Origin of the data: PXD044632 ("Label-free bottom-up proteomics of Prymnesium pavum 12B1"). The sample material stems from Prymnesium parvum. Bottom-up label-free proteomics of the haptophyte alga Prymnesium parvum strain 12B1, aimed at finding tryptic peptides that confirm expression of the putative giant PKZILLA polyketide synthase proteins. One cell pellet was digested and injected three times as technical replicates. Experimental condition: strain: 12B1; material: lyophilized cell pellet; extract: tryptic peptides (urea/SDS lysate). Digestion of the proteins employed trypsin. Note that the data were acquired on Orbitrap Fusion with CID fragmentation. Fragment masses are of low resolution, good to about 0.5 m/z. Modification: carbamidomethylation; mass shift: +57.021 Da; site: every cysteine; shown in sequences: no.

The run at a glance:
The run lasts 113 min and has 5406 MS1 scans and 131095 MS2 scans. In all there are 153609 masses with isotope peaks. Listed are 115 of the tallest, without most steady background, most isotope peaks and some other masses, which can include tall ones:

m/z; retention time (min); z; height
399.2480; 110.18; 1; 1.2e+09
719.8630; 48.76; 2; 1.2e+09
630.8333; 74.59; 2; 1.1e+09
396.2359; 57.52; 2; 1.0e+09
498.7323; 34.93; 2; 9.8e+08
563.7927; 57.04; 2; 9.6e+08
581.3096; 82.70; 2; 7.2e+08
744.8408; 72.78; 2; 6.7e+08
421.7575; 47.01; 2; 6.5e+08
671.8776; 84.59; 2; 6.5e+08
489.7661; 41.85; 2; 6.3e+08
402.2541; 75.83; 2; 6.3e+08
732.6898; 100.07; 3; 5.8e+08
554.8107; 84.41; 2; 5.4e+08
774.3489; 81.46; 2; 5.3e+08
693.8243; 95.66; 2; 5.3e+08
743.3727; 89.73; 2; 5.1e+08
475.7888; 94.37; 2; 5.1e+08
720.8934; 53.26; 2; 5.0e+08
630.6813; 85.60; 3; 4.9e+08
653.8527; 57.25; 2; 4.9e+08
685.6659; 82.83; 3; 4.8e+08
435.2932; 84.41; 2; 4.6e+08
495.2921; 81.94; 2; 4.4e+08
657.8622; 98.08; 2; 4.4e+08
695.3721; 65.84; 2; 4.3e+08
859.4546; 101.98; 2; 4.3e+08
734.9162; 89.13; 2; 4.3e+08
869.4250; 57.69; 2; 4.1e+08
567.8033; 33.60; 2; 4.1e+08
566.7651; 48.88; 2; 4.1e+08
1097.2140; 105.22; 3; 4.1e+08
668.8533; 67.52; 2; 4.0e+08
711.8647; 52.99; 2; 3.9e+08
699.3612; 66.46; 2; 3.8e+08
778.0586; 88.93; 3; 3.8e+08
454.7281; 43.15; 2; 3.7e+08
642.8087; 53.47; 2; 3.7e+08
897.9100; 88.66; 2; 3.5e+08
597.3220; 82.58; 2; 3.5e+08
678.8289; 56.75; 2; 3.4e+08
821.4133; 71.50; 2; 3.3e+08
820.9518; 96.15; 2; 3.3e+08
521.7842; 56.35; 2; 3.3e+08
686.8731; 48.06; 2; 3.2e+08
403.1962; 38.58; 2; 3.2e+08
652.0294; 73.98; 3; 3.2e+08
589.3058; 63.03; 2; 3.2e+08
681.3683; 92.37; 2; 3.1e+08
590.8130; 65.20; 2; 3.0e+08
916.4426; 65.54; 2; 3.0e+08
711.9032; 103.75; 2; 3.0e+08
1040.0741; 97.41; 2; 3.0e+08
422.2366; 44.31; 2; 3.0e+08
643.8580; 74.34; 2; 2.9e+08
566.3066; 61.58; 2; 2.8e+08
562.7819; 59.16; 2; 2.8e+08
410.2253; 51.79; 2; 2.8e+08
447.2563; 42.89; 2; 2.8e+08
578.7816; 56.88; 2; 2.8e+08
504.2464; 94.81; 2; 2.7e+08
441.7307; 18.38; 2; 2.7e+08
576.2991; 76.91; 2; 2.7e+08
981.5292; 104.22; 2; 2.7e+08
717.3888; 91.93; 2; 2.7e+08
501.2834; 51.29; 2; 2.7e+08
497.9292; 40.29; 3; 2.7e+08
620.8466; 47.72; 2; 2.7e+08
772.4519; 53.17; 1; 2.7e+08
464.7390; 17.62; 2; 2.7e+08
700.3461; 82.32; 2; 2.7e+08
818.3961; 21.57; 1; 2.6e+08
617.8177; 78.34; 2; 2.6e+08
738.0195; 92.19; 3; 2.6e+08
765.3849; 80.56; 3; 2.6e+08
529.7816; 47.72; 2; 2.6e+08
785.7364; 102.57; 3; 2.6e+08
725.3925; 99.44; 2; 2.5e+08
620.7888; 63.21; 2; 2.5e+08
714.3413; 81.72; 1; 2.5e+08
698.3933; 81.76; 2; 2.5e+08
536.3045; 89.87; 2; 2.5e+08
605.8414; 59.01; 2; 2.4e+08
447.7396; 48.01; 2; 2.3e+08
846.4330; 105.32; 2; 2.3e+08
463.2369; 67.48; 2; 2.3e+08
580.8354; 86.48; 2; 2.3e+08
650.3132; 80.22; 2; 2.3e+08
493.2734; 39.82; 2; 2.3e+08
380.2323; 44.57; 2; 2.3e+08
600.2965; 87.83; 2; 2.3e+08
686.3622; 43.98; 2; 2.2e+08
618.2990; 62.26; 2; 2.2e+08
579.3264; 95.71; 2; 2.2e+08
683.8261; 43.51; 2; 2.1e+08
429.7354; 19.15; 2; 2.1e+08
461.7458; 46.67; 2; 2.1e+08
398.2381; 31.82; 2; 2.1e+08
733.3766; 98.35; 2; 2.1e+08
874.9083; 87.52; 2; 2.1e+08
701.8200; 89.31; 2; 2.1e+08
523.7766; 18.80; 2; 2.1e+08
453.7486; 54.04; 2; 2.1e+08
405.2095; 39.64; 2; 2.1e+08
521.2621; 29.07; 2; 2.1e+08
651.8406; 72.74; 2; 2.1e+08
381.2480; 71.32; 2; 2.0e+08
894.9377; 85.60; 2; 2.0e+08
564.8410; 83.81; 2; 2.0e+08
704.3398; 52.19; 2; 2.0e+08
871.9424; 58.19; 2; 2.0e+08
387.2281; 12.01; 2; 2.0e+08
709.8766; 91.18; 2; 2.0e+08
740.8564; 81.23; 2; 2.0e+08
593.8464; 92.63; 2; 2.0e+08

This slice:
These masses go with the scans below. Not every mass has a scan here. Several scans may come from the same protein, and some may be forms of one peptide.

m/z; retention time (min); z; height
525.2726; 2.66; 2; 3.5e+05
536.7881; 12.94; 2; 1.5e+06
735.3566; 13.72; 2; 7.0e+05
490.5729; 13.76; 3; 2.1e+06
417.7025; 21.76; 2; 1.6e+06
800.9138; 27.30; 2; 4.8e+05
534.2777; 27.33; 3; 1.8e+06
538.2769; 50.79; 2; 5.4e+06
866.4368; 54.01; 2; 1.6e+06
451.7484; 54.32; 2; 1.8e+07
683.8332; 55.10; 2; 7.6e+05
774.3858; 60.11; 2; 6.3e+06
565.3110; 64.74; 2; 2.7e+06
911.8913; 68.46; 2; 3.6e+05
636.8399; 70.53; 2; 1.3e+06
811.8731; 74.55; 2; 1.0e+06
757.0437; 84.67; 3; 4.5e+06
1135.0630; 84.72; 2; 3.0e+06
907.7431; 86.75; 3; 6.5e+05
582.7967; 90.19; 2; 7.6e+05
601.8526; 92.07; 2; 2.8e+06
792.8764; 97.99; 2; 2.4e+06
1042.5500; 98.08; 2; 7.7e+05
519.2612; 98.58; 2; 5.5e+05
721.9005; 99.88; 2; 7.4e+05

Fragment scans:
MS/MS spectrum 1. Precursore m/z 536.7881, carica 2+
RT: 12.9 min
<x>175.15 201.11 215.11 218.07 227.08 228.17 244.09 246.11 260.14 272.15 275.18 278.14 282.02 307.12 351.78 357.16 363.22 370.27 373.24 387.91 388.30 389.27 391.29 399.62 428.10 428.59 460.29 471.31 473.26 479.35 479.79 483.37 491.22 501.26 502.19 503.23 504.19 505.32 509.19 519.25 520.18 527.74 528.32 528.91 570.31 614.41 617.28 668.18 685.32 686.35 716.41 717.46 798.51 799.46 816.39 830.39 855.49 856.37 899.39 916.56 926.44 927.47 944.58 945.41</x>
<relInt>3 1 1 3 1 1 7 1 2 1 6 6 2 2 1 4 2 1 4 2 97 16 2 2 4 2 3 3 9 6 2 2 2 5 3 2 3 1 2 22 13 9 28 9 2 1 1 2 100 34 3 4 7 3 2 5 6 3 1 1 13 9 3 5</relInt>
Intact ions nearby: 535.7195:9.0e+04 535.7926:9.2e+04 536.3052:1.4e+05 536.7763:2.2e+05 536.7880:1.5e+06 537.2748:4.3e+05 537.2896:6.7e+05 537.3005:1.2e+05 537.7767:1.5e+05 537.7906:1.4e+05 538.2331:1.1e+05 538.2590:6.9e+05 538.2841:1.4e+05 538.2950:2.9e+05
Interpretation: RAEAAADIGAK
Confidence in the match: near certain, 99%
Source protein: Uncharacterized protein (AB1Y20_022297, A0AB34JGN7)
Annotation:
b7+ 685.32
y4+ 388.30
b7+ isotope 686.35
y4+ isotope 389.27
b10+ 926.44
precursor-H2O++ 527.74
b10+ isotope 927.47
b8+ 798.51
y3+ 275.18
b9+ 855.49
b3+ 357.16
y8+ 716.41
y2+ 218.07
b9+ isotope 856.37
b8+ isotope 799.46
a5+ 471.31
b6+ 570.31

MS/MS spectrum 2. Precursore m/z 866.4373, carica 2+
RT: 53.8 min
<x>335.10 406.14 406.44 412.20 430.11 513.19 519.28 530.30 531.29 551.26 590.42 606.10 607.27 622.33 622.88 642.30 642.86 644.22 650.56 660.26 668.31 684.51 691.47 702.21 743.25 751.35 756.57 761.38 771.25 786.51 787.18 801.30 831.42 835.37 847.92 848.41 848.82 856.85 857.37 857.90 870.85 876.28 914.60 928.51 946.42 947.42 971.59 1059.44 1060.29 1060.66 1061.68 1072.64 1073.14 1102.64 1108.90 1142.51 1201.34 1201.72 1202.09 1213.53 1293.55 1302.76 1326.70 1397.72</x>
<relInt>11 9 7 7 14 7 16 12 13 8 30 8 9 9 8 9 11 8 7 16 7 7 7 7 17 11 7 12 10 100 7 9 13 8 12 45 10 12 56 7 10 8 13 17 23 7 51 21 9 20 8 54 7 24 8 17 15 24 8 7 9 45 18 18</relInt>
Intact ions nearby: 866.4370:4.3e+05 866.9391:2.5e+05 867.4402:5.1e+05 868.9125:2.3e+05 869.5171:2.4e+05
Interpretation: ASGDVTETGQPVALATSK
Confidence in the match: near certain, 99%
Source protein: Metalloendopeptidase (AB1Y20_001566, A0AB34KCD8)
Annotation:
y8+ 786.51
precursor-H2O++ 857.37
y11+ 1072.64
y10+ 971.59
y13+ 1302.76
y6+ 590.42
y12+ 1201.72
b10+ 946.42
b15+ 1397.72
b14+ 1326.70
b12+ 1142.51
b10-H2O+ 928.51
b7+ 660.26
y5+ 519.28
b5+ 430.11
b6+ 531.29
y17++ 831.42
y9+ 914.60
b8+ 761.38
y3+ 335.10
b7-H2O+ 642.30
y4+ 406.14
b10+ isotope 947.42
b13+ 1213.53
b5-H2O+ 412.20
b6-H2O+ 513.19

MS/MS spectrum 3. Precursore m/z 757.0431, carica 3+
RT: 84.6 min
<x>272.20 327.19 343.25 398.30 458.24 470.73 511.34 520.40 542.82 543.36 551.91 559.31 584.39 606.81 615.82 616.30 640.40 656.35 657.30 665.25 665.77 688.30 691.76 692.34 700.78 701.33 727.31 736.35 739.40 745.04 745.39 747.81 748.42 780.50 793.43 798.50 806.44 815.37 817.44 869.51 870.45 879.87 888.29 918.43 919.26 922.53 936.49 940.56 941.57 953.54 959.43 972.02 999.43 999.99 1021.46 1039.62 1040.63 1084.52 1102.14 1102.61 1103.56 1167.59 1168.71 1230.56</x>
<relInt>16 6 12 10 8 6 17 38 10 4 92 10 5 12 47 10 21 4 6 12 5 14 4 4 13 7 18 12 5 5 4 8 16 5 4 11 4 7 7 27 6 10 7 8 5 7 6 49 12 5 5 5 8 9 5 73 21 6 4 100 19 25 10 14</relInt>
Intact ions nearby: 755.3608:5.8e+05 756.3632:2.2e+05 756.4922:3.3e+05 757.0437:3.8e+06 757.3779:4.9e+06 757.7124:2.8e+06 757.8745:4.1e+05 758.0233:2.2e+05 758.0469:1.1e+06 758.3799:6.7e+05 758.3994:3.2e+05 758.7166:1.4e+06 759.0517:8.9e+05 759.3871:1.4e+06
Interpretation: AALAALESAAAVQPSTEETDAPR
Confidence in the match: near certain, 99%
Source protein: Uncharacterized protein (AB1Y20_015074, A0AB34K0B6)
Annotation:
y10+ 1102.61
y10++ 551.91
b12+ 1039.62
b11+ 940.56
y11++ 615.82
b12++ 520.40
b10+ 869.51
b13+ 1167.59
b12+ isotope 1040.63
b7+ 640.40
y10+ isotope 1103.56
b6+ 511.34
y2+ 272.20
y6+ 688.30
y11+ 1230.56
y13++ 700.78
y3+ 343.25
b11+ isotope 941.57
y11-H2O++ 606.81
y12++ 665.25
y14++ 736.35
b9+ 798.50
b13+ isotope 1168.71
y5+ 559.31
y17++ 879.87
b5+ 398.30
y4+ 458.24
b21++ 999.43
y8+ 918.43
y16++ 815.37
b11-H2O+ 922.53
y7+ 817.44
b10+ isotope 870.45
y18++ 936.49
b4+ 327.19
y10-H2O+ 1084.52
b11++ 470.73
b13++ 584.39
b9-H2O+ 780.50
y8+ isotope 919.26
y19++ 972.02
y12-H2O++ 656.35
y16-H2O++ 806.44

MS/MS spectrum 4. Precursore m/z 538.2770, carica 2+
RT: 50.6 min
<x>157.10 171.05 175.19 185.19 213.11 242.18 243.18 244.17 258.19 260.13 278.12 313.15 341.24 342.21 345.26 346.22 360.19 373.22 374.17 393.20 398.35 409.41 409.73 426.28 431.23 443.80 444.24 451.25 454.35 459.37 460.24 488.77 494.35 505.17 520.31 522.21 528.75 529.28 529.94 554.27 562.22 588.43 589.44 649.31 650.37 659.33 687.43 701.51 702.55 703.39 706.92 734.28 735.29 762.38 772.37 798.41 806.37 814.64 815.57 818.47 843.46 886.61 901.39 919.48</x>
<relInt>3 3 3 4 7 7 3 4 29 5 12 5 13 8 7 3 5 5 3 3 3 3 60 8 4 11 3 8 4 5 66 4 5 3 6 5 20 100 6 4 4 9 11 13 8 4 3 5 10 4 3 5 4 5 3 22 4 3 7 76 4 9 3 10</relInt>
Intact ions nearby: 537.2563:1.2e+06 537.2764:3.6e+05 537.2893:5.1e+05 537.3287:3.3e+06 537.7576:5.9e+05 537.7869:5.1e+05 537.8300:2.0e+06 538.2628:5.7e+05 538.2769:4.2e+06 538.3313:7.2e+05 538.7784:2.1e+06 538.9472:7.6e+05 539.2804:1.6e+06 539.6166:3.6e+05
Interpretation: GVTPAQAFER
Confidence in the match: near certain, 99%
Source protein: Uncharacterized protein (AB1Y20_015074, A0AB34K0B6)
Annotation:
precursor-H2O++ 529.28
y7+ 818.47
y8++ 460.24
y7++ 409.73
b3+ 258.19
y8+ 919.48
y3+ 451.25
y5+ 650.37
b5+ 426.28
y4+ 522.21
b6+ 554.27
b8+ 772.37
y1+ 175.19

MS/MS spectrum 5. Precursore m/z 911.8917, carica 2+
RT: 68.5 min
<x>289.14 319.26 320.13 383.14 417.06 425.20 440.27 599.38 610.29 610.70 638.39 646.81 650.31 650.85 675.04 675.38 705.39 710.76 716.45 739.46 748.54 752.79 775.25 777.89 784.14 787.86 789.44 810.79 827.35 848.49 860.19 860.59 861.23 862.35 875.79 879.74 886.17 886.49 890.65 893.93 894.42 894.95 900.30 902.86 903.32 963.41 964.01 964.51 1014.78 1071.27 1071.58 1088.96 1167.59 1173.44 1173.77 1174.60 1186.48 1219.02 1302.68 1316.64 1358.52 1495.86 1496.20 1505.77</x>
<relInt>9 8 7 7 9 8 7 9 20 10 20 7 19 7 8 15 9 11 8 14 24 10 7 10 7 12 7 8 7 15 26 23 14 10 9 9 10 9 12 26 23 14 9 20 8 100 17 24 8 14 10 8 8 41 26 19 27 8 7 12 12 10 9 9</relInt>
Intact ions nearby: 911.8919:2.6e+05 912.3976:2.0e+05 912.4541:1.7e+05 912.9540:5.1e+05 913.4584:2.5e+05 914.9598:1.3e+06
Interpretation: FADMGGAPIPSGCASDNR
Confidence in the match: very likely, 90%
Source protein: GPS domain-containing protein (AB1Y20_008469, A0AB34IT39)
Annotation:
y9+ 963.41
y11+ 1173.44
b9+ 860.59
precursor-H2O++ 902.86
b7+ 650.31
y14+ 1358.52
y2+ 289.14

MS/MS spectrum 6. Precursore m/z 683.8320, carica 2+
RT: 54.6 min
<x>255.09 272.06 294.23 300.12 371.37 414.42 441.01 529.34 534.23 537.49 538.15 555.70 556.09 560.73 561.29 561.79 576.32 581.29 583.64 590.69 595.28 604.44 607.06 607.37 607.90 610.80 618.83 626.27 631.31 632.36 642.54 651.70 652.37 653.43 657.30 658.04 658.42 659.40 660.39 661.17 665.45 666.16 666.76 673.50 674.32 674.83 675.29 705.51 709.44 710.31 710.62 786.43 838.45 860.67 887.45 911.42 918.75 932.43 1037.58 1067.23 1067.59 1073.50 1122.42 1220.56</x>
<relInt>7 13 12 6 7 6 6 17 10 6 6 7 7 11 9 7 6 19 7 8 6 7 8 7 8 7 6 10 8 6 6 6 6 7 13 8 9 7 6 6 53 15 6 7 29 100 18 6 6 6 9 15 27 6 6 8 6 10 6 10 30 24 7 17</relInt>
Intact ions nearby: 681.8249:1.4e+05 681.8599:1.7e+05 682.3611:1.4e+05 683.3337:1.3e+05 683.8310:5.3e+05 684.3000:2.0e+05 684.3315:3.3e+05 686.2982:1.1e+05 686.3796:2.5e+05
Interpretation: WLNDKETGEFK
Confidence in the match: near certain, 99%
Source protein: RRM domain-containing protein (AB1Y20_020853, A0AB34JYM3)
Annotation:
precursor-H2O++ 674.83
y9+ 1067.59
y7+ 838.45
b9+ 1073.50
y5+ 581.29
b10+ 1220.56
b4+ 529.34
b6+ 786.43
b5+ 657.30
a2+ 272.06
y2+ 294.23
y9++ 534.23
y10++ 590.69
y6+ 710.31
b2+ 300.12
b7+ 887.45

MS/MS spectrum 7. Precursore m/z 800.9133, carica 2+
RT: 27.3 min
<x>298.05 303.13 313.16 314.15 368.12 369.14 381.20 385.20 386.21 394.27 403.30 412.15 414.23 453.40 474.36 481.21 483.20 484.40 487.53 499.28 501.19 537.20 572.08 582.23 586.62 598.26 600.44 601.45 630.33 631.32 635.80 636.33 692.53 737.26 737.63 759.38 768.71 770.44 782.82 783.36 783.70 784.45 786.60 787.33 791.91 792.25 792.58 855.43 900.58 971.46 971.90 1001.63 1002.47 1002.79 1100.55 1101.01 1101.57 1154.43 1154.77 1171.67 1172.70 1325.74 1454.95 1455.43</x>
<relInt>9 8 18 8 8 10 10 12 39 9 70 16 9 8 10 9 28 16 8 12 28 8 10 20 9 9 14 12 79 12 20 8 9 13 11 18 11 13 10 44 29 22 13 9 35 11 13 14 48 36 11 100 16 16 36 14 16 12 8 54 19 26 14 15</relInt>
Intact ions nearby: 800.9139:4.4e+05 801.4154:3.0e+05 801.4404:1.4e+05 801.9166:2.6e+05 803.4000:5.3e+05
Interpretation: GGSEVAVTNRPGTVEK
Confidence in the match: near certain, 99%
Source protein: NAD-dependent epimerase/dehydratase domain-containing protein (AB1Y20_022129, A0AB34JHW8)
Annotation:
y9+ 1001.63
y6+ 630.33
y11+ 1171.67
y8+ 900.58
b10+ 971.46
y10+ 1100.55
precursor-H2O++ 791.91
b6+ 501.19
b6-H2O+ 483.20
b14+ 1325.74
y12++ 635.80
b7-H2O+ 582.23
y11+ isotope 1172.70
b4-H2O+ 313.16
y9+ isotope 1002.47
b5-H2O+ 412.15
b7+ 600.44
y7+ 786.60
y6+ isotope 631.32
y11++ 586.62
a4+ 303.13

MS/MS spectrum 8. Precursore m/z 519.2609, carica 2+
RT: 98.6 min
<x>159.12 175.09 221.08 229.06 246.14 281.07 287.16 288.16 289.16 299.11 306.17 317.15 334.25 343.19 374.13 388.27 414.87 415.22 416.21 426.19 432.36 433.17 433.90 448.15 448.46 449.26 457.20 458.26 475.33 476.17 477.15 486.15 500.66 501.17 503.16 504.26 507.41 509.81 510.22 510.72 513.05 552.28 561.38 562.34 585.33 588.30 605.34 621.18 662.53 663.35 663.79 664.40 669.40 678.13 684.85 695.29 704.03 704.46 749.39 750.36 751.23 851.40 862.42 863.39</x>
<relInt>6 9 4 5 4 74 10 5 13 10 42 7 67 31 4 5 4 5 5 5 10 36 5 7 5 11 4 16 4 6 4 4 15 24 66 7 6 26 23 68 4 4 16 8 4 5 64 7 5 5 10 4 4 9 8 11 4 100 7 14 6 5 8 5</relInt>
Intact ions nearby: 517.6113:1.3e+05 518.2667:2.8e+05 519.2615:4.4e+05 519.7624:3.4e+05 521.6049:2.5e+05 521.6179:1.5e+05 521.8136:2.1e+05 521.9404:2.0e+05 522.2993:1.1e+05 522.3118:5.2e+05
Interpretation: WFVFDPAR
Confidence in the match: near certain, 99%
Source protein: PH domain-containing protein (AB1Y20_006535, A0AB34J0X0)
Annotation:
y6+ 704.46
precursor-H2O++ 510.72
b2+ 334.25
y5+ 605.34
a2+ 306.17
b3+ 433.17
y3+ 343.19
y4+ 458.26
b5+ 695.29
y1+ 175.09
b3-H2O+ 415.22
y5-NH3+ 588.30
b7+ 863.39
y7++ 426.19
y7+ 851.40
a4+ 552.28
y2+ 246.14

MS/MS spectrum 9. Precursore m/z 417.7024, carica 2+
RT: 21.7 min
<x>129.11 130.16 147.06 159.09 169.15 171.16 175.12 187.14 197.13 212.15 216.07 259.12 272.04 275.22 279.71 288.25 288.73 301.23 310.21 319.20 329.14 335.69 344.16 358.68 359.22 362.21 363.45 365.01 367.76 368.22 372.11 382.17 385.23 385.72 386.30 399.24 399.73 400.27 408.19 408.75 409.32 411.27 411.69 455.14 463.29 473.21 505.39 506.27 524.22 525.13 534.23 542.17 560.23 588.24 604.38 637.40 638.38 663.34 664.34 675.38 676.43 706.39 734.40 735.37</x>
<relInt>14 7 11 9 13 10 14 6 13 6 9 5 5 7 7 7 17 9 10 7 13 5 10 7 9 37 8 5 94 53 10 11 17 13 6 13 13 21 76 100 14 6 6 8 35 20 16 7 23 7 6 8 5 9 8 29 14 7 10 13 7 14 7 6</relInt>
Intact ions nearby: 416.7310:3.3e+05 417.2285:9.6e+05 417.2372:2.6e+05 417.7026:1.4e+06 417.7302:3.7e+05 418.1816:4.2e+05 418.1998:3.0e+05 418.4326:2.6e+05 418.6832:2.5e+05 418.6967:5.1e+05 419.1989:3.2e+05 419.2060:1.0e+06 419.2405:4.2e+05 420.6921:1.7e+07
Interpretation: none found

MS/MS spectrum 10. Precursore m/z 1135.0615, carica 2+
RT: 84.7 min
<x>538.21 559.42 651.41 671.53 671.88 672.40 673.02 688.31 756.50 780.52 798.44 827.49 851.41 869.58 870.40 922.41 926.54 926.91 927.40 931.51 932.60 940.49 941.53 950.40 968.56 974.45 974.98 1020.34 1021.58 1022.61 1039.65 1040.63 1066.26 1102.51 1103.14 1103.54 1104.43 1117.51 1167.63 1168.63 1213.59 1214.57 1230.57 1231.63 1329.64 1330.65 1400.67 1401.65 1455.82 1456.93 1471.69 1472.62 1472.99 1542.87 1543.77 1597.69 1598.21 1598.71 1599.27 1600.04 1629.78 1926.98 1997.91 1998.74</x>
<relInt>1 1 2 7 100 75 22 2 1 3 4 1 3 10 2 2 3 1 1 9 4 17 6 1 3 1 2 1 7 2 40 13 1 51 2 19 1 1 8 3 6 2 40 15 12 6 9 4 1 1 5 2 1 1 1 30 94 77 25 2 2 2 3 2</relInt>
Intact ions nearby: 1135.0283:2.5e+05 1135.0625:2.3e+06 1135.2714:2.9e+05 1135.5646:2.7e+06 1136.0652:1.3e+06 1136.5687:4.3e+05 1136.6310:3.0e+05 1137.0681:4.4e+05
Same neutral mass as scan 3, in a different charge state and at about the same time. Shared peaks include scan 3's b9+, b10+, b11+, b12+, b13+, y6+, y10+ and y11+.
Interpretation: AALAALESAAAVQPSTEETDAPR
Confidence in the match: near certain, 99%
Source protein: Uncharacterized protein (AB1Y20_015074, A0AB34K0B6)
Annotation:
y10+ 1102.51
y11+ 1230.57
b12+ 1039.65
b11+ 940.49
y11+ isotope 1231.63
b12+ isotope 1040.63
y12+ 1329.64
b10+ 869.58
y13+ 1400.67
b13+ 1167.63
b12-H2O+ 1021.58
y12+ isotope 1330.65
b11+ isotope 941.53
y11-NH3+ 1213.59
y14+ 1471.69
y13+ isotope 1401.65
b9+ 798.44
b13+ isotope 1168.63
b21+ 1997.91
b9-H2O+ 780.52
b10-H2O+ 851.41
b10+ isotope 870.40
b20+ 1926.98
y6+ 688.31
y14+ isotope 1472.62
b21+ isotope 1998.74
y11-NH3+ isotope 1214.57

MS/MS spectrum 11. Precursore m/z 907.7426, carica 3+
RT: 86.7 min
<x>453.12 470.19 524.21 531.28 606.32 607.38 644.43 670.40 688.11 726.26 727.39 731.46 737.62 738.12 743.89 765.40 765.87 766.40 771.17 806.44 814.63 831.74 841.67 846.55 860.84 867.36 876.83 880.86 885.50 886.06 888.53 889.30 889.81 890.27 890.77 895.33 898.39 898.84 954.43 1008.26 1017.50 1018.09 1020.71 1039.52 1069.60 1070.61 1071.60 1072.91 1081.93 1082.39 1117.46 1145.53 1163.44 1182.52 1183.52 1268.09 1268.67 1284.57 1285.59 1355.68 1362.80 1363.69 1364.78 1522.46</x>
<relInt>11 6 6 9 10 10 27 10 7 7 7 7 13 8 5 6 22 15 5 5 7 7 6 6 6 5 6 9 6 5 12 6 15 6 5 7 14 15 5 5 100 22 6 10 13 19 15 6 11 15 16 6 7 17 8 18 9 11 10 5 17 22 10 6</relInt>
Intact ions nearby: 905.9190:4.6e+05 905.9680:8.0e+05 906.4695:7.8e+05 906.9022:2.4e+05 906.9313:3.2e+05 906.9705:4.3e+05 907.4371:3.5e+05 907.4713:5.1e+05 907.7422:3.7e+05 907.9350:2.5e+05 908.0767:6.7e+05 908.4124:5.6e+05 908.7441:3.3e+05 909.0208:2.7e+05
Interpretation: SVGDEAEPSEETFHFDSNVITPGTR
Confidence in the match: very likely, 90%
Source protein: 5'-3' exoribonuclease (AB1Y20_013361, A0AB34IL45)
Annotation:
y18++ 1017.50
y6+ 644.43
y23++ 1268.09
y21++ 1182.52
y20++ 1117.46
y19++ 1082.39
b16++ 889.81
b7-H2O+ 670.40
b19++ 1039.52
y5+ 531.28
b7+ 688.11
b5-H2O+ 470.19
y15++ 860.84

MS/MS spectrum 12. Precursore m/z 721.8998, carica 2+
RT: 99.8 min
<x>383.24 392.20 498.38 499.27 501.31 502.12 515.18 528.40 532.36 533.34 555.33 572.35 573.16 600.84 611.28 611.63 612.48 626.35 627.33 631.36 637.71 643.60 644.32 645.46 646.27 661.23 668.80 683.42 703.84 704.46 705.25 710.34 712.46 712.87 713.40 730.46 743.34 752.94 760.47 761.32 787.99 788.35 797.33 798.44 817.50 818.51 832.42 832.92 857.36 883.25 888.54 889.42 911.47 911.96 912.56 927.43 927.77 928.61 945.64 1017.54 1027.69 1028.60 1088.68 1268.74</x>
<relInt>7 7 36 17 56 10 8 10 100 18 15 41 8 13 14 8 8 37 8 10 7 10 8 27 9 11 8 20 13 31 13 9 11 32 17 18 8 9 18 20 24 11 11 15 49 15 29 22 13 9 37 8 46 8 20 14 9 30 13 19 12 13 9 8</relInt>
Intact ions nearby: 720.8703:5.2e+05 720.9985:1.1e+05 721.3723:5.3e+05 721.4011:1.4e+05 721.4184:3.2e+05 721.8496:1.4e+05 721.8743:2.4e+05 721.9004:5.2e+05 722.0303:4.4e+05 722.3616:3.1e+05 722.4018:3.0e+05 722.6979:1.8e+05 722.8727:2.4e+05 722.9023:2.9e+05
Interpretation: VLAAAEAGDLPLFR
Confidence in the match: near certain, 99%
Source protein: Uncharacterized protein (AB1Y20_005605, A0AB34J6Q5)
Annotation:
y4+ 532.36
y7+ 817.50
b10+ 911.47
b7+ 626.35
y8+ 888.54
precursor-H2O++ 712.87
y5+ 645.46
b8+ 683.42
y9+ 1017.54
y4+ isotope 533.34
y6+ 760.47
b6+ 555.33
b9+ 798.44
y7+ isotope 818.51
y5+ isotope 646.27
y10+ 1088.68
b7+ isotope 627.33
y8+ isotope 889.42
b13+ 1268.74
y4-NH3+ 515.18
y6-NH3+ 743.34

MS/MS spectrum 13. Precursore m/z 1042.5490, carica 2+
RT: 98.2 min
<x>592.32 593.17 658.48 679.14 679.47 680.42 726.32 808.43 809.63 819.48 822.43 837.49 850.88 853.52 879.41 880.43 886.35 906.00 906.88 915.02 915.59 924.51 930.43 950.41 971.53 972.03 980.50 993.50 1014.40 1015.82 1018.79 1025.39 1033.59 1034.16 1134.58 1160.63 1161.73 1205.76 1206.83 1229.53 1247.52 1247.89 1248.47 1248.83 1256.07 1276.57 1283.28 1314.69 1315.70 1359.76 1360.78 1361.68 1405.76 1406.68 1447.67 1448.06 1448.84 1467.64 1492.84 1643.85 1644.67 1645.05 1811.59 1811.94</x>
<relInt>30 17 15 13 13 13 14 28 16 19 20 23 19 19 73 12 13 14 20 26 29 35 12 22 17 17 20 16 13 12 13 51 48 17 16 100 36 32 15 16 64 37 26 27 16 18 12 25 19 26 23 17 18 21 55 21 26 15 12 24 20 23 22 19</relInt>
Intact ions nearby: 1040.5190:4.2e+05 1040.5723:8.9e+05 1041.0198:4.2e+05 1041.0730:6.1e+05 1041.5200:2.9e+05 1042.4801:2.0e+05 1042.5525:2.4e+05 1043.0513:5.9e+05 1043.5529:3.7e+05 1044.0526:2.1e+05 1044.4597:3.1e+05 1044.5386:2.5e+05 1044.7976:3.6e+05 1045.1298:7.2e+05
Interpretation: AAIGAGPVSLSPLAAESPSFGGK
Confidence in the match: near certain, 99%
Source protein: 5'-3' exoribonuclease (AB1Y20_013361, A0AB34IL45)
Annotation:
y12+ 1160.63
y9+ 879.41
y13+ 1247.52
y15+ 1447.67
precursor-H2O++ 1033.59
y12+ isotope 1161.73
b11+ 924.51
b14+ 1205.76
y6+ 592.32
y8+ 808.43
y20++ 915.02
y17+ 1643.85
b10+ 837.49
y10+ 950.41
y17++ 822.43
y17+ isotope 1644.67
y18++ 850.88
y20-NH3+ 1811.94
b10-H2O+ 819.48
b16+ 1405.76
y21++ 971.53
b13+ 1134.58
b14+ isotope 1206.83
y7+ 679.47
y9+ isotope 880.43
b17+ 1492.84

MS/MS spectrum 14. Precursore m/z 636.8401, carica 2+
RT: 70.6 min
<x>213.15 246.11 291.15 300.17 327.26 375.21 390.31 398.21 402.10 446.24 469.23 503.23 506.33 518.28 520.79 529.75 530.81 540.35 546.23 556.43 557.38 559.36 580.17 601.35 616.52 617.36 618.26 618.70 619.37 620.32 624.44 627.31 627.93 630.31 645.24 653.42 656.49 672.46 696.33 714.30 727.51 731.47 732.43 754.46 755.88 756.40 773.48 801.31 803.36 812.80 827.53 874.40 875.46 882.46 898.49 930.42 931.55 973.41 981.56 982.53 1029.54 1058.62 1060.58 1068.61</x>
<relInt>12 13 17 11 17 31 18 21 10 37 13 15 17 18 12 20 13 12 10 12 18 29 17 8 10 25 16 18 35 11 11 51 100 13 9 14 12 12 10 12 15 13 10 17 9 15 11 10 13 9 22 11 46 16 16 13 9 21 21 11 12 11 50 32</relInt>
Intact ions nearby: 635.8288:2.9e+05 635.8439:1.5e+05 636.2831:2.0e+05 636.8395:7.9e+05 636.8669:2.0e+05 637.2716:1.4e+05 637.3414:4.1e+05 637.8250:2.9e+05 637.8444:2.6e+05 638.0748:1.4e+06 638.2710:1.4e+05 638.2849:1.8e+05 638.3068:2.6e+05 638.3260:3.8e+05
Interpretation: LTQEELLAEAR
Confidence in the match: near certain, 99%
Source protein: Vps72/YL1 C-terminal domain-containing protein (AB1Y20_008253, A0AB34ITT7)
Annotation:
precursor-H2O++ 627.93
y4+ 446.24
y3+ 375.21
y5+ 559.36
b7+ 827.53
y9++ 529.75
b8+ 898.49
y2+ 246.11
y8+ 930.42
b6+ 714.30
y6+ 672.46
y9+ 1058.62
y7+ 801.31
b6-H2O+ 696.33
y8+ isotope 931.55
b5+ 601.35

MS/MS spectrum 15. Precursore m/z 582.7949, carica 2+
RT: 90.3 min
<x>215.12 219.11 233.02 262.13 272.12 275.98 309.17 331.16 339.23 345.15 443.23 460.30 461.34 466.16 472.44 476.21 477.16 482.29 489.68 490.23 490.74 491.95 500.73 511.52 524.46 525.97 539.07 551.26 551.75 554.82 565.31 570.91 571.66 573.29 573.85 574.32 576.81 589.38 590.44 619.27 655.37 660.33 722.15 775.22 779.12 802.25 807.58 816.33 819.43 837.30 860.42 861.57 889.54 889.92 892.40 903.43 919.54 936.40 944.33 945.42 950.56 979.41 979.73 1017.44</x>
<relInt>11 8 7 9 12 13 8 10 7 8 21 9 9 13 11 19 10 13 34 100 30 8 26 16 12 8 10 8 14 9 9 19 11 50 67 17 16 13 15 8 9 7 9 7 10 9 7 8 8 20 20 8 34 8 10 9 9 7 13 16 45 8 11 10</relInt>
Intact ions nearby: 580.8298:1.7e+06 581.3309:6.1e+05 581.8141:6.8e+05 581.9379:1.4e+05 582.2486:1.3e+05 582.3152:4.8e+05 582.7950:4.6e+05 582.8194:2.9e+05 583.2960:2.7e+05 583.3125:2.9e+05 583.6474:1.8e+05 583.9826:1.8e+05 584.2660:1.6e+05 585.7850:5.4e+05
Interpretation: LTLDDFEVGR
Confidence in the match: near certain, 99%
Source protein: Protein kinase domain-containing protein (AB1Y20_020450, A0AB34JXE1)
Annotation:
precursor-H2O++ 573.85
y8+ 950.56
b4+ 443.23
y7+ 837.30
b2+ 215.12
y3+ 331.16
y6+ 722.15
y4+ 460.30
b7-H2O+ 816.33

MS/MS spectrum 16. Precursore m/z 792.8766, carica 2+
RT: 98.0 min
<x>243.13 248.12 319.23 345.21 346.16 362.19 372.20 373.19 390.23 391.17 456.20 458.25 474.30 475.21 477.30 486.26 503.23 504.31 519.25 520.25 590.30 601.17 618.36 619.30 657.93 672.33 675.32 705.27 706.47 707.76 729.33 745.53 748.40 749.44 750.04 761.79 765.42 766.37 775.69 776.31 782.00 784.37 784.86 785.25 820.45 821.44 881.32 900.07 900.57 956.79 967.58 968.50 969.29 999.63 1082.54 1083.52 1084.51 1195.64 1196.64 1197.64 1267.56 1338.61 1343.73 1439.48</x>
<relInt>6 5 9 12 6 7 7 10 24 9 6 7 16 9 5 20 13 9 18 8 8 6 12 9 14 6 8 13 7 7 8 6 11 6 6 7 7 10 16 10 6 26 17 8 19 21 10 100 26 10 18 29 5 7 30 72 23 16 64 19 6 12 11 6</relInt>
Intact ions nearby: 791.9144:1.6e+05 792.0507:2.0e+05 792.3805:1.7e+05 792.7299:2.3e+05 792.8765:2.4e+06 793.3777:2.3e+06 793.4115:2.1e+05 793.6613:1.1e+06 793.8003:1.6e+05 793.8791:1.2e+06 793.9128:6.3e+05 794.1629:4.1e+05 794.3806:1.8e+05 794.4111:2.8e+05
Interpretation: GNAFLDFDSVEAATK
Confidence in the match: near certain, 99%
Source protein: RRM domain-containing protein (AB1Y20_020853, A0AB34JYM3)
Annotation:
y10+ 1082.54
b4+ or y4+ 390.23
b5-NH3+ 486.26
y8+ 820.45
y9+ 967.58
y5+ 519.25
precursor-NH3++ 784.86
y11+ 1195.64
b5+ 503.23
b6+ or y6+ 618.36
b7-NH3+ 748.40
b4-NH3+ 373.19
y3+ 319.23
y5+ isotope 520.25
a6+ 590.30
b7+ 765.42
a4+ 362.19
b4-H2O+ 372.20
y12++ 672.33
b3+ 243.13
b7-NH3+ isotope 749.44
y2+ 248.12

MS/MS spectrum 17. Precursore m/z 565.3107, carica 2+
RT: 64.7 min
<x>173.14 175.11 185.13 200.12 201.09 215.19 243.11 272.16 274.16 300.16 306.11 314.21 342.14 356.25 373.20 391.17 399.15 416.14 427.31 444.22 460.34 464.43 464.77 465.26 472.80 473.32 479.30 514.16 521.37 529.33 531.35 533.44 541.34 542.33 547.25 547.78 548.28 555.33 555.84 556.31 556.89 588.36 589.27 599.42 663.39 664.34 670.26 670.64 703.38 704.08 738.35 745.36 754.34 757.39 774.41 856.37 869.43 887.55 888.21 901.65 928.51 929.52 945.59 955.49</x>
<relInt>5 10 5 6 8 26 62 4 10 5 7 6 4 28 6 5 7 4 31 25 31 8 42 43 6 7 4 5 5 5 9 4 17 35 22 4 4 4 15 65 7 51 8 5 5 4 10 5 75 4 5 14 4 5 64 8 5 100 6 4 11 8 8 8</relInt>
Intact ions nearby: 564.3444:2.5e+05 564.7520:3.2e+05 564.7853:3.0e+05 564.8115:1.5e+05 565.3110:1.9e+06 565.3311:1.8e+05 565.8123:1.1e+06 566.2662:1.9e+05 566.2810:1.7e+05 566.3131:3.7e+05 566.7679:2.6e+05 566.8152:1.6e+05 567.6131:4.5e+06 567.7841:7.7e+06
Interpretation: LELADGASVVR
Confidence in the match: near certain, 99%
Source protein: Uncharacterized protein (AB1Y20_014157, A0AB34IFD0)
Annotation:
y9+ 887.55
y7+ 703.38
precursor-H2O++ 556.31
y8+ 774.41
b2+ 243.11
y6+ 588.36
b5+ 542.33
y4+ 460.34
b4+ 427.31
b3+ 356.25
a2+ 215.19
y9++ 444.22
y2+ 274.16
b7+ 670.26
y1+ 175.11
y5+ 531.35
y6+ isotope 589.27
b10+ 955.49
b9+ 856.37
y3+ 373.20
b6+ 599.42
y9-H2O+ 869.43

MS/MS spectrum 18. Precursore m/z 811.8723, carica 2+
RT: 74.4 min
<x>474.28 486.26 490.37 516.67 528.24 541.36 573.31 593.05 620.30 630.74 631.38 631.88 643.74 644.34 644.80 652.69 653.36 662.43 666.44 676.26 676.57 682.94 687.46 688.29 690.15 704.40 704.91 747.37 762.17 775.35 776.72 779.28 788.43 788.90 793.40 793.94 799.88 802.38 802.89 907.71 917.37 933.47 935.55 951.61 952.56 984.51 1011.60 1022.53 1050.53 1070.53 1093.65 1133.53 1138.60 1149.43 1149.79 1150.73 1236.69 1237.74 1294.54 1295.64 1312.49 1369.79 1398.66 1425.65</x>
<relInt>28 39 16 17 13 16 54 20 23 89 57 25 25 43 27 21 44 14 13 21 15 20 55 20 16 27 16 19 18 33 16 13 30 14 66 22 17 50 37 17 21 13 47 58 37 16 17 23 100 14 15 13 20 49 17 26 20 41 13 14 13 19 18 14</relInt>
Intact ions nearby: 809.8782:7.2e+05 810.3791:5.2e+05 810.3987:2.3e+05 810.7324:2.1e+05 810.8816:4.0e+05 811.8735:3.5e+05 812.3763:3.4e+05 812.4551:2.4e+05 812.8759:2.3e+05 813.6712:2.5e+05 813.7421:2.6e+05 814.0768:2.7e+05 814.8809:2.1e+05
Interpretation: GPVGYVDCVDASVER
Confidence in the match: near certain, 99%
Source protein: PH domain-containing protein (AB1Y20_006535, A0AB34J0X0)
Annotation:
y9+ 1050.53
b6+ 573.31
precursor-H2O++ 802.38
y10+ 1149.43
y8+ 935.55
y7+ 775.35
b5+ 474.28
y6+ 676.26
y12+ 1369.79
y4+ 490.37
y11-NH3+ 1295.64
b11+ 1133.53
y11+ 1312.49

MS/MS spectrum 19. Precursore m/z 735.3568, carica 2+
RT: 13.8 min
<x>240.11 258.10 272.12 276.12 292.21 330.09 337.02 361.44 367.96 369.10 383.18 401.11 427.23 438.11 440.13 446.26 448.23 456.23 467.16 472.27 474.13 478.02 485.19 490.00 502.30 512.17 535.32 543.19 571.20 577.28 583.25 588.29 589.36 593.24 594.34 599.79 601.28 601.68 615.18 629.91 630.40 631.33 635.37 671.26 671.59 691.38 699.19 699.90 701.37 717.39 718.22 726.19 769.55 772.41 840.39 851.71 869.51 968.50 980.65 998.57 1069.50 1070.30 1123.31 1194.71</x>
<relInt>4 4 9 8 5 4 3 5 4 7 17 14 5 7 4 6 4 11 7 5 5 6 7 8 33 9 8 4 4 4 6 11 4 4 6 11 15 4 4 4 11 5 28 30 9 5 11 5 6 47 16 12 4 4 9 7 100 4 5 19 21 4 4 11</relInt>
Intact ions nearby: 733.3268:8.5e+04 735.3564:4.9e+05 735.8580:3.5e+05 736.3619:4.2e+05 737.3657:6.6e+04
Interpretation: AEAEAEPAAKPEEK
Confidence in the match: near certain, 99%
Source protein: RRM domain-containing protein (AB1Y20_020853, A0AB34JYM3)
Annotation:
y8+ 869.51
y4+ 502.30
y12++ 635.37
y10+ 1069.50
y9+ 998.57
b4-H2O+ 383.18
b6+ 601.28
b4+ 401.11
precursor-H2O++ 726.19
y11++ 599.79
y5+ 630.40
b12+ 1194.71
b3+ 272.12
b9+ 840.39
y2+ 276.12
y10++ 535.32
y6+ 701.37
b6-H2O+ 583.25
y5+ isotope 631.33
b5+ 472.27
y13++ 699.90
b10+ 968.50
y7+ 772.41
y10+ isotope 1070.30
y2-H2O+ 258.10

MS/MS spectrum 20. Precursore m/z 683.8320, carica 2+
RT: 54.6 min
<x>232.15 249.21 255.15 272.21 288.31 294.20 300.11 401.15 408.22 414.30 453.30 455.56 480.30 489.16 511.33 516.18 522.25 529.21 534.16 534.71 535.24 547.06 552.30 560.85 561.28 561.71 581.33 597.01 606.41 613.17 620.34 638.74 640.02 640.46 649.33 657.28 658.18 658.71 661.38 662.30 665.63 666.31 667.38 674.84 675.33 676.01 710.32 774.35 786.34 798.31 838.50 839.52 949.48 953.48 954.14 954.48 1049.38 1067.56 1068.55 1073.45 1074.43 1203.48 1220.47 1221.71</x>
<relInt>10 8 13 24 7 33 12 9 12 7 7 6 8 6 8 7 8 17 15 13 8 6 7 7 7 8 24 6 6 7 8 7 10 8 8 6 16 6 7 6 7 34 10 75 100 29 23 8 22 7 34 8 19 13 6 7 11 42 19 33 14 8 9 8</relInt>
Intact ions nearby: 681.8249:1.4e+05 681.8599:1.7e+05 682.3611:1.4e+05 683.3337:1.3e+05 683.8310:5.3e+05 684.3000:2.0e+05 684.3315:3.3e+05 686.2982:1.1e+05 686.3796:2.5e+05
Same precursor as scan 6 and at about the same time. Shared peaks include that scan's b9+, b10+, y2+, y5+, y6+, y7+, y9+ and y9++.
Interpretation: WLNDKETGEFK
Confidence in the match: near certain, 99%
Source protein: RRM domain-containing protein (AB1Y20_020853, A0AB34JYM3)
Annotation:
precursor-H2O++ 674.84
y9+ 1067.56
y7+ 838.50
y2+ 294.20
b9+ 1073.45
y5+ 581.33
a2+ 272.21
y6+ 710.32
b6+ 786.34
y9+ isotope 1068.55
b4+ 529.21
y9++ 534.16
b9+ isotope 1074.43
y8+ 953.48
b2+ 300.11
b10+ 1220.47
b10-NH3+ 1203.48
y4+ 480.30
y7+ isotope 839.52
b4-H2O+ 511.33
b3+ 414.30
b5+ 657.28

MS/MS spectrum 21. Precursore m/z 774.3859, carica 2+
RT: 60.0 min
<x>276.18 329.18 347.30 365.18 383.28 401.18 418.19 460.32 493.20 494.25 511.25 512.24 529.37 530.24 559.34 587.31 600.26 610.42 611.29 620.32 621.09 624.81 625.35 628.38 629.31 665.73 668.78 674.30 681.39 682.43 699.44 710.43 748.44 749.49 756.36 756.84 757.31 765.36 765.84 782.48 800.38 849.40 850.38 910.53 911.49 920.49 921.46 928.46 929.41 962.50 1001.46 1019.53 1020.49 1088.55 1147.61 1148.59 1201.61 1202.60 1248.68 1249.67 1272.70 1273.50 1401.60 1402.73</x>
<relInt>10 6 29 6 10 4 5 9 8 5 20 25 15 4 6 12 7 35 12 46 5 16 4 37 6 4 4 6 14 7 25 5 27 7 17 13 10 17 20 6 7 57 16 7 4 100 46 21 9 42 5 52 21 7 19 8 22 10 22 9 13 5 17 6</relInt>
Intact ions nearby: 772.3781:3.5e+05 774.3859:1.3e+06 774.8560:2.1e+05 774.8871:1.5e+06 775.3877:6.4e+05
Interpretation: EAVTQVATQCIAEK
Confidence in the match: near certain, 99%
Source protein: Glucosamine/galactosamine-6-phosphate isomerase domain-containing protein (AB1Y20_013779, A0AB34IE75)
Annotation:
y8+ 920.49
y7+ 849.40
y9+ 1019.53
y5+ 620.32
y8+ isotope 921.46
b6+ 628.38
b6-H2O+ 610.42
y3+ 347.30
y6+ 748.44
b5-NH3+ 512.24
b7+ 699.44
b11+ 1201.61
y11+ 1248.68
y9+ isotope 1020.49
b9+ 928.46
b5-H2O+ 511.25
y10+ 1147.61
precursor-H2O++ 765.36
y7+ isotope 850.38
y11++ 624.81
b5+ 529.37
b7-H2O+ 681.39
b12+ 1272.70
b4-H2O+ 383.28
b11+ isotope 1202.60
y2+ 276.18
y11+ isotope 1249.67
y4+ 460.32
b9+ isotope 929.41
y10+ isotope 1148.59
b9-H2O+ 910.53
y6+ isotope 749.49
b10+ 1088.55
b8+ 800.38
a6+ 600.26
b6+ isotope 629.31
y3-H2O+ 329.18
y12++ 674.30
b8-H2O+ 782.48
y9-H2O+ 1001.46
b12+ isotope 1273.50
b4+ 401.18
b5+ isotope 530.24

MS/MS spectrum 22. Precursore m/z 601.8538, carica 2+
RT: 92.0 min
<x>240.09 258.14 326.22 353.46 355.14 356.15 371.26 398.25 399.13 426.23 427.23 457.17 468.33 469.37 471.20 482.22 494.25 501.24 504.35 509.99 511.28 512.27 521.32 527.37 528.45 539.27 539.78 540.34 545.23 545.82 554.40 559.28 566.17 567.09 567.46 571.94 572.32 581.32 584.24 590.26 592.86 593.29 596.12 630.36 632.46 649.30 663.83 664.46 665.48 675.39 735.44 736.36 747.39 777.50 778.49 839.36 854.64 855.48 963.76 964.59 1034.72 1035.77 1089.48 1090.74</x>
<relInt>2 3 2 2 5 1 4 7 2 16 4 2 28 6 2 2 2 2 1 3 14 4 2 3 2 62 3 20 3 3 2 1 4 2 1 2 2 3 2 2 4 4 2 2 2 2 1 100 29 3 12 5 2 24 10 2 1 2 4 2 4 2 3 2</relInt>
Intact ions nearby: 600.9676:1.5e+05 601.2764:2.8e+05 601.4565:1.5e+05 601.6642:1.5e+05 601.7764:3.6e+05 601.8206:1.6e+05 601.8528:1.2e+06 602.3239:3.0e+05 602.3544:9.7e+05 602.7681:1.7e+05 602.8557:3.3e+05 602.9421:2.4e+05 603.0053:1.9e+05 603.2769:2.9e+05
Interpretation: APAWLPVPPVR
Confidence in the match: near certain, 99%
Source protein: Uncharacterized protein (AB1Y20_015074, A0AB34K0B6)
Annotation:
y6+ 664.46
b5+ 539.27
y6+ isotope 665.48
y4+ 468.33
y7+ 777.50
b4+ 426.23
a5+ 511.28
b7+ 735.44
y7+ isotope 778.49
a4+ 398.25
y4+ isotope 469.37
b7+ isotope 736.36
y9+ 1034.72
b4+ isotope 427.23
y3+ 371.26
precursor-H2O++ 592.86
b3+ 240.09
y9+ isotope 1035.77

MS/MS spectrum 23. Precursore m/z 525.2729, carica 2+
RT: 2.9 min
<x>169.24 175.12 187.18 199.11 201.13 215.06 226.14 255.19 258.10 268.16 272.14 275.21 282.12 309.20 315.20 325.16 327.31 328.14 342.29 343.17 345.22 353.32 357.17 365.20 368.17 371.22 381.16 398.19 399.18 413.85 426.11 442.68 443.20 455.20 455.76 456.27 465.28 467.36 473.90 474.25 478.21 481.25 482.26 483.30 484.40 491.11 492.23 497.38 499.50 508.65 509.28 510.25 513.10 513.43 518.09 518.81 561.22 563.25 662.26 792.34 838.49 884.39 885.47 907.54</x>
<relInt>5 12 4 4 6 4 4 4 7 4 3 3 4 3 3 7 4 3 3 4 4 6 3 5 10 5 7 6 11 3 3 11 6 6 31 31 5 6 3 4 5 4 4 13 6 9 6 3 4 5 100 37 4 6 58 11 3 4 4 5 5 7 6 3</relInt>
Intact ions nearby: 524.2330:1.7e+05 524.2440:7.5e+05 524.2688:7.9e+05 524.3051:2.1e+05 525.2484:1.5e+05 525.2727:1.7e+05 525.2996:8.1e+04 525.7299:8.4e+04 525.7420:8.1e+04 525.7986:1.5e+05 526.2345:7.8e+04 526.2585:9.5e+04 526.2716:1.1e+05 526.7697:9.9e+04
Interpretation: unidentified

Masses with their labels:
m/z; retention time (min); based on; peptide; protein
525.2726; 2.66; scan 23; unknown; -
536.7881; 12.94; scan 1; RAEAAADIGAK; Uncharacterized protein (A0AB34JGN7)
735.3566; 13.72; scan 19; AEAEAEPAAKPEEK; RRM domain-containing protein (A0AB34JYM3)
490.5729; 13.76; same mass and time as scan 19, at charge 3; AEAEAEPAAKPEEK; RRM domain-containing protein (A0AB34JYM3)
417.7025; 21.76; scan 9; unknown; -
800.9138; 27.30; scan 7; GGSEVAVTNRPGTVEK; NAD-dependent epimerase/dehydratase domain-containing protein (A0AB34JHW8)
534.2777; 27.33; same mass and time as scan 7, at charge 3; GGSEVAVTNRPGTVEK; NAD-dependent epimerase/dehydratase domain-containing protein (A0AB34JHW8)
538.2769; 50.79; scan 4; GVTPAQAFER; Uncharacterized protein (A0AB34K0B6)
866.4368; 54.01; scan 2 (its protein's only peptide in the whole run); ASGDVTETGQPVALATSK; Metalloendopeptidase (A0AB34KCD8) (rests on one peptide)
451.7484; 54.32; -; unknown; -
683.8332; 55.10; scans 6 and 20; WLNDKETGEFK; RRM domain-containing protein (A0AB34JYM3)
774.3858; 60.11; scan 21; EAVTQVATQCIAEK; Glucosamine/galactosamine-6-phosphate isomerase domain-containing protein (A0AB34IE75)
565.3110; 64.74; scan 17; LELADGASVVR; Uncharacterized protein (A0AB34IFD0)
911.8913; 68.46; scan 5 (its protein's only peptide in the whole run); FADMGGAPIPSGCASDNR; GPS domain-containing protein (A0AB34IT39) (rests on one peptide)
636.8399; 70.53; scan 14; LTQEELLAEAR; Vps72/YL1 C-terminal domain-containing protein (A0AB34ITT7)
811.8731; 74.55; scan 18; GPVGYVDCVDASVER; PH domain-containing protein (A0AB34J0X0)
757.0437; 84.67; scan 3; AALAALESAAAVQPSTEETDAPR; Uncharacterized protein (A0AB34K0B6)
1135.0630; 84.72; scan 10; AALAALESAAAVQPSTEETDAPR; Uncharacterized protein (A0AB34K0B6)
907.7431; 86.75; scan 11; SVGDEAEPSEETFHFDSNVITPGTR; 5'-3' exoribonuclease (A0AB34IL45)
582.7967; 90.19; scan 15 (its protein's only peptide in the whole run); LTLDDFEVGR; Protein kinase domain-containing protein (A0AB34JXE1) (rests on one peptide)
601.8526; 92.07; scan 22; APAWLPVPPVR; Uncharacterized protein (A0AB34K0B6)
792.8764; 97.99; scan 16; GNAFLDFDSVEAATK; RRM domain-containing protein (A0AB34JYM3)
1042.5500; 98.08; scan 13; AAIGAGPVSLSPLAAESPSFGGK; 5'-3' exoribonuclease (A0AB34IL45)
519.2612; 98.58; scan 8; WFVFDPAR; PH domain-containing protein (A0AB34J0X0)
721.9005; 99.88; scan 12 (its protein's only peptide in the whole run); VLAAAEAGDLPLFR; Uncharacterized protein (A0AB34J6Q5) (rests on one peptide)

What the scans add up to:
- Scans 3, 4, 10 and 22: 3 peptides of Uncharacterized protein (AB1Y20_015074, A0AB34K0B6). These scans cover residues 156-178, 198-208 and 283-292 of its 385 residues.
- Scans 6, 16, 19 and 20: 3 peptides of RRM domain-containing protein (AB1Y20_020853, A0AB34JYM3). These scans cover residues 118-131, 278-292 and 376-386 of its 433 residues.
- Scans 8 and 18: 2 peptides of PH domain-containing protein (AB1Y20_006535, A0AB34J0X0). These scans cover residues 29-36 and 265-279 of its 738 residues.
- Scans 11 and 13: 2 peptides of 5'-3' exoribonuclease (AB1Y20_013361, A0AB34IL45). These scans cover residues 141-165 and 714-736 of its 848 residues.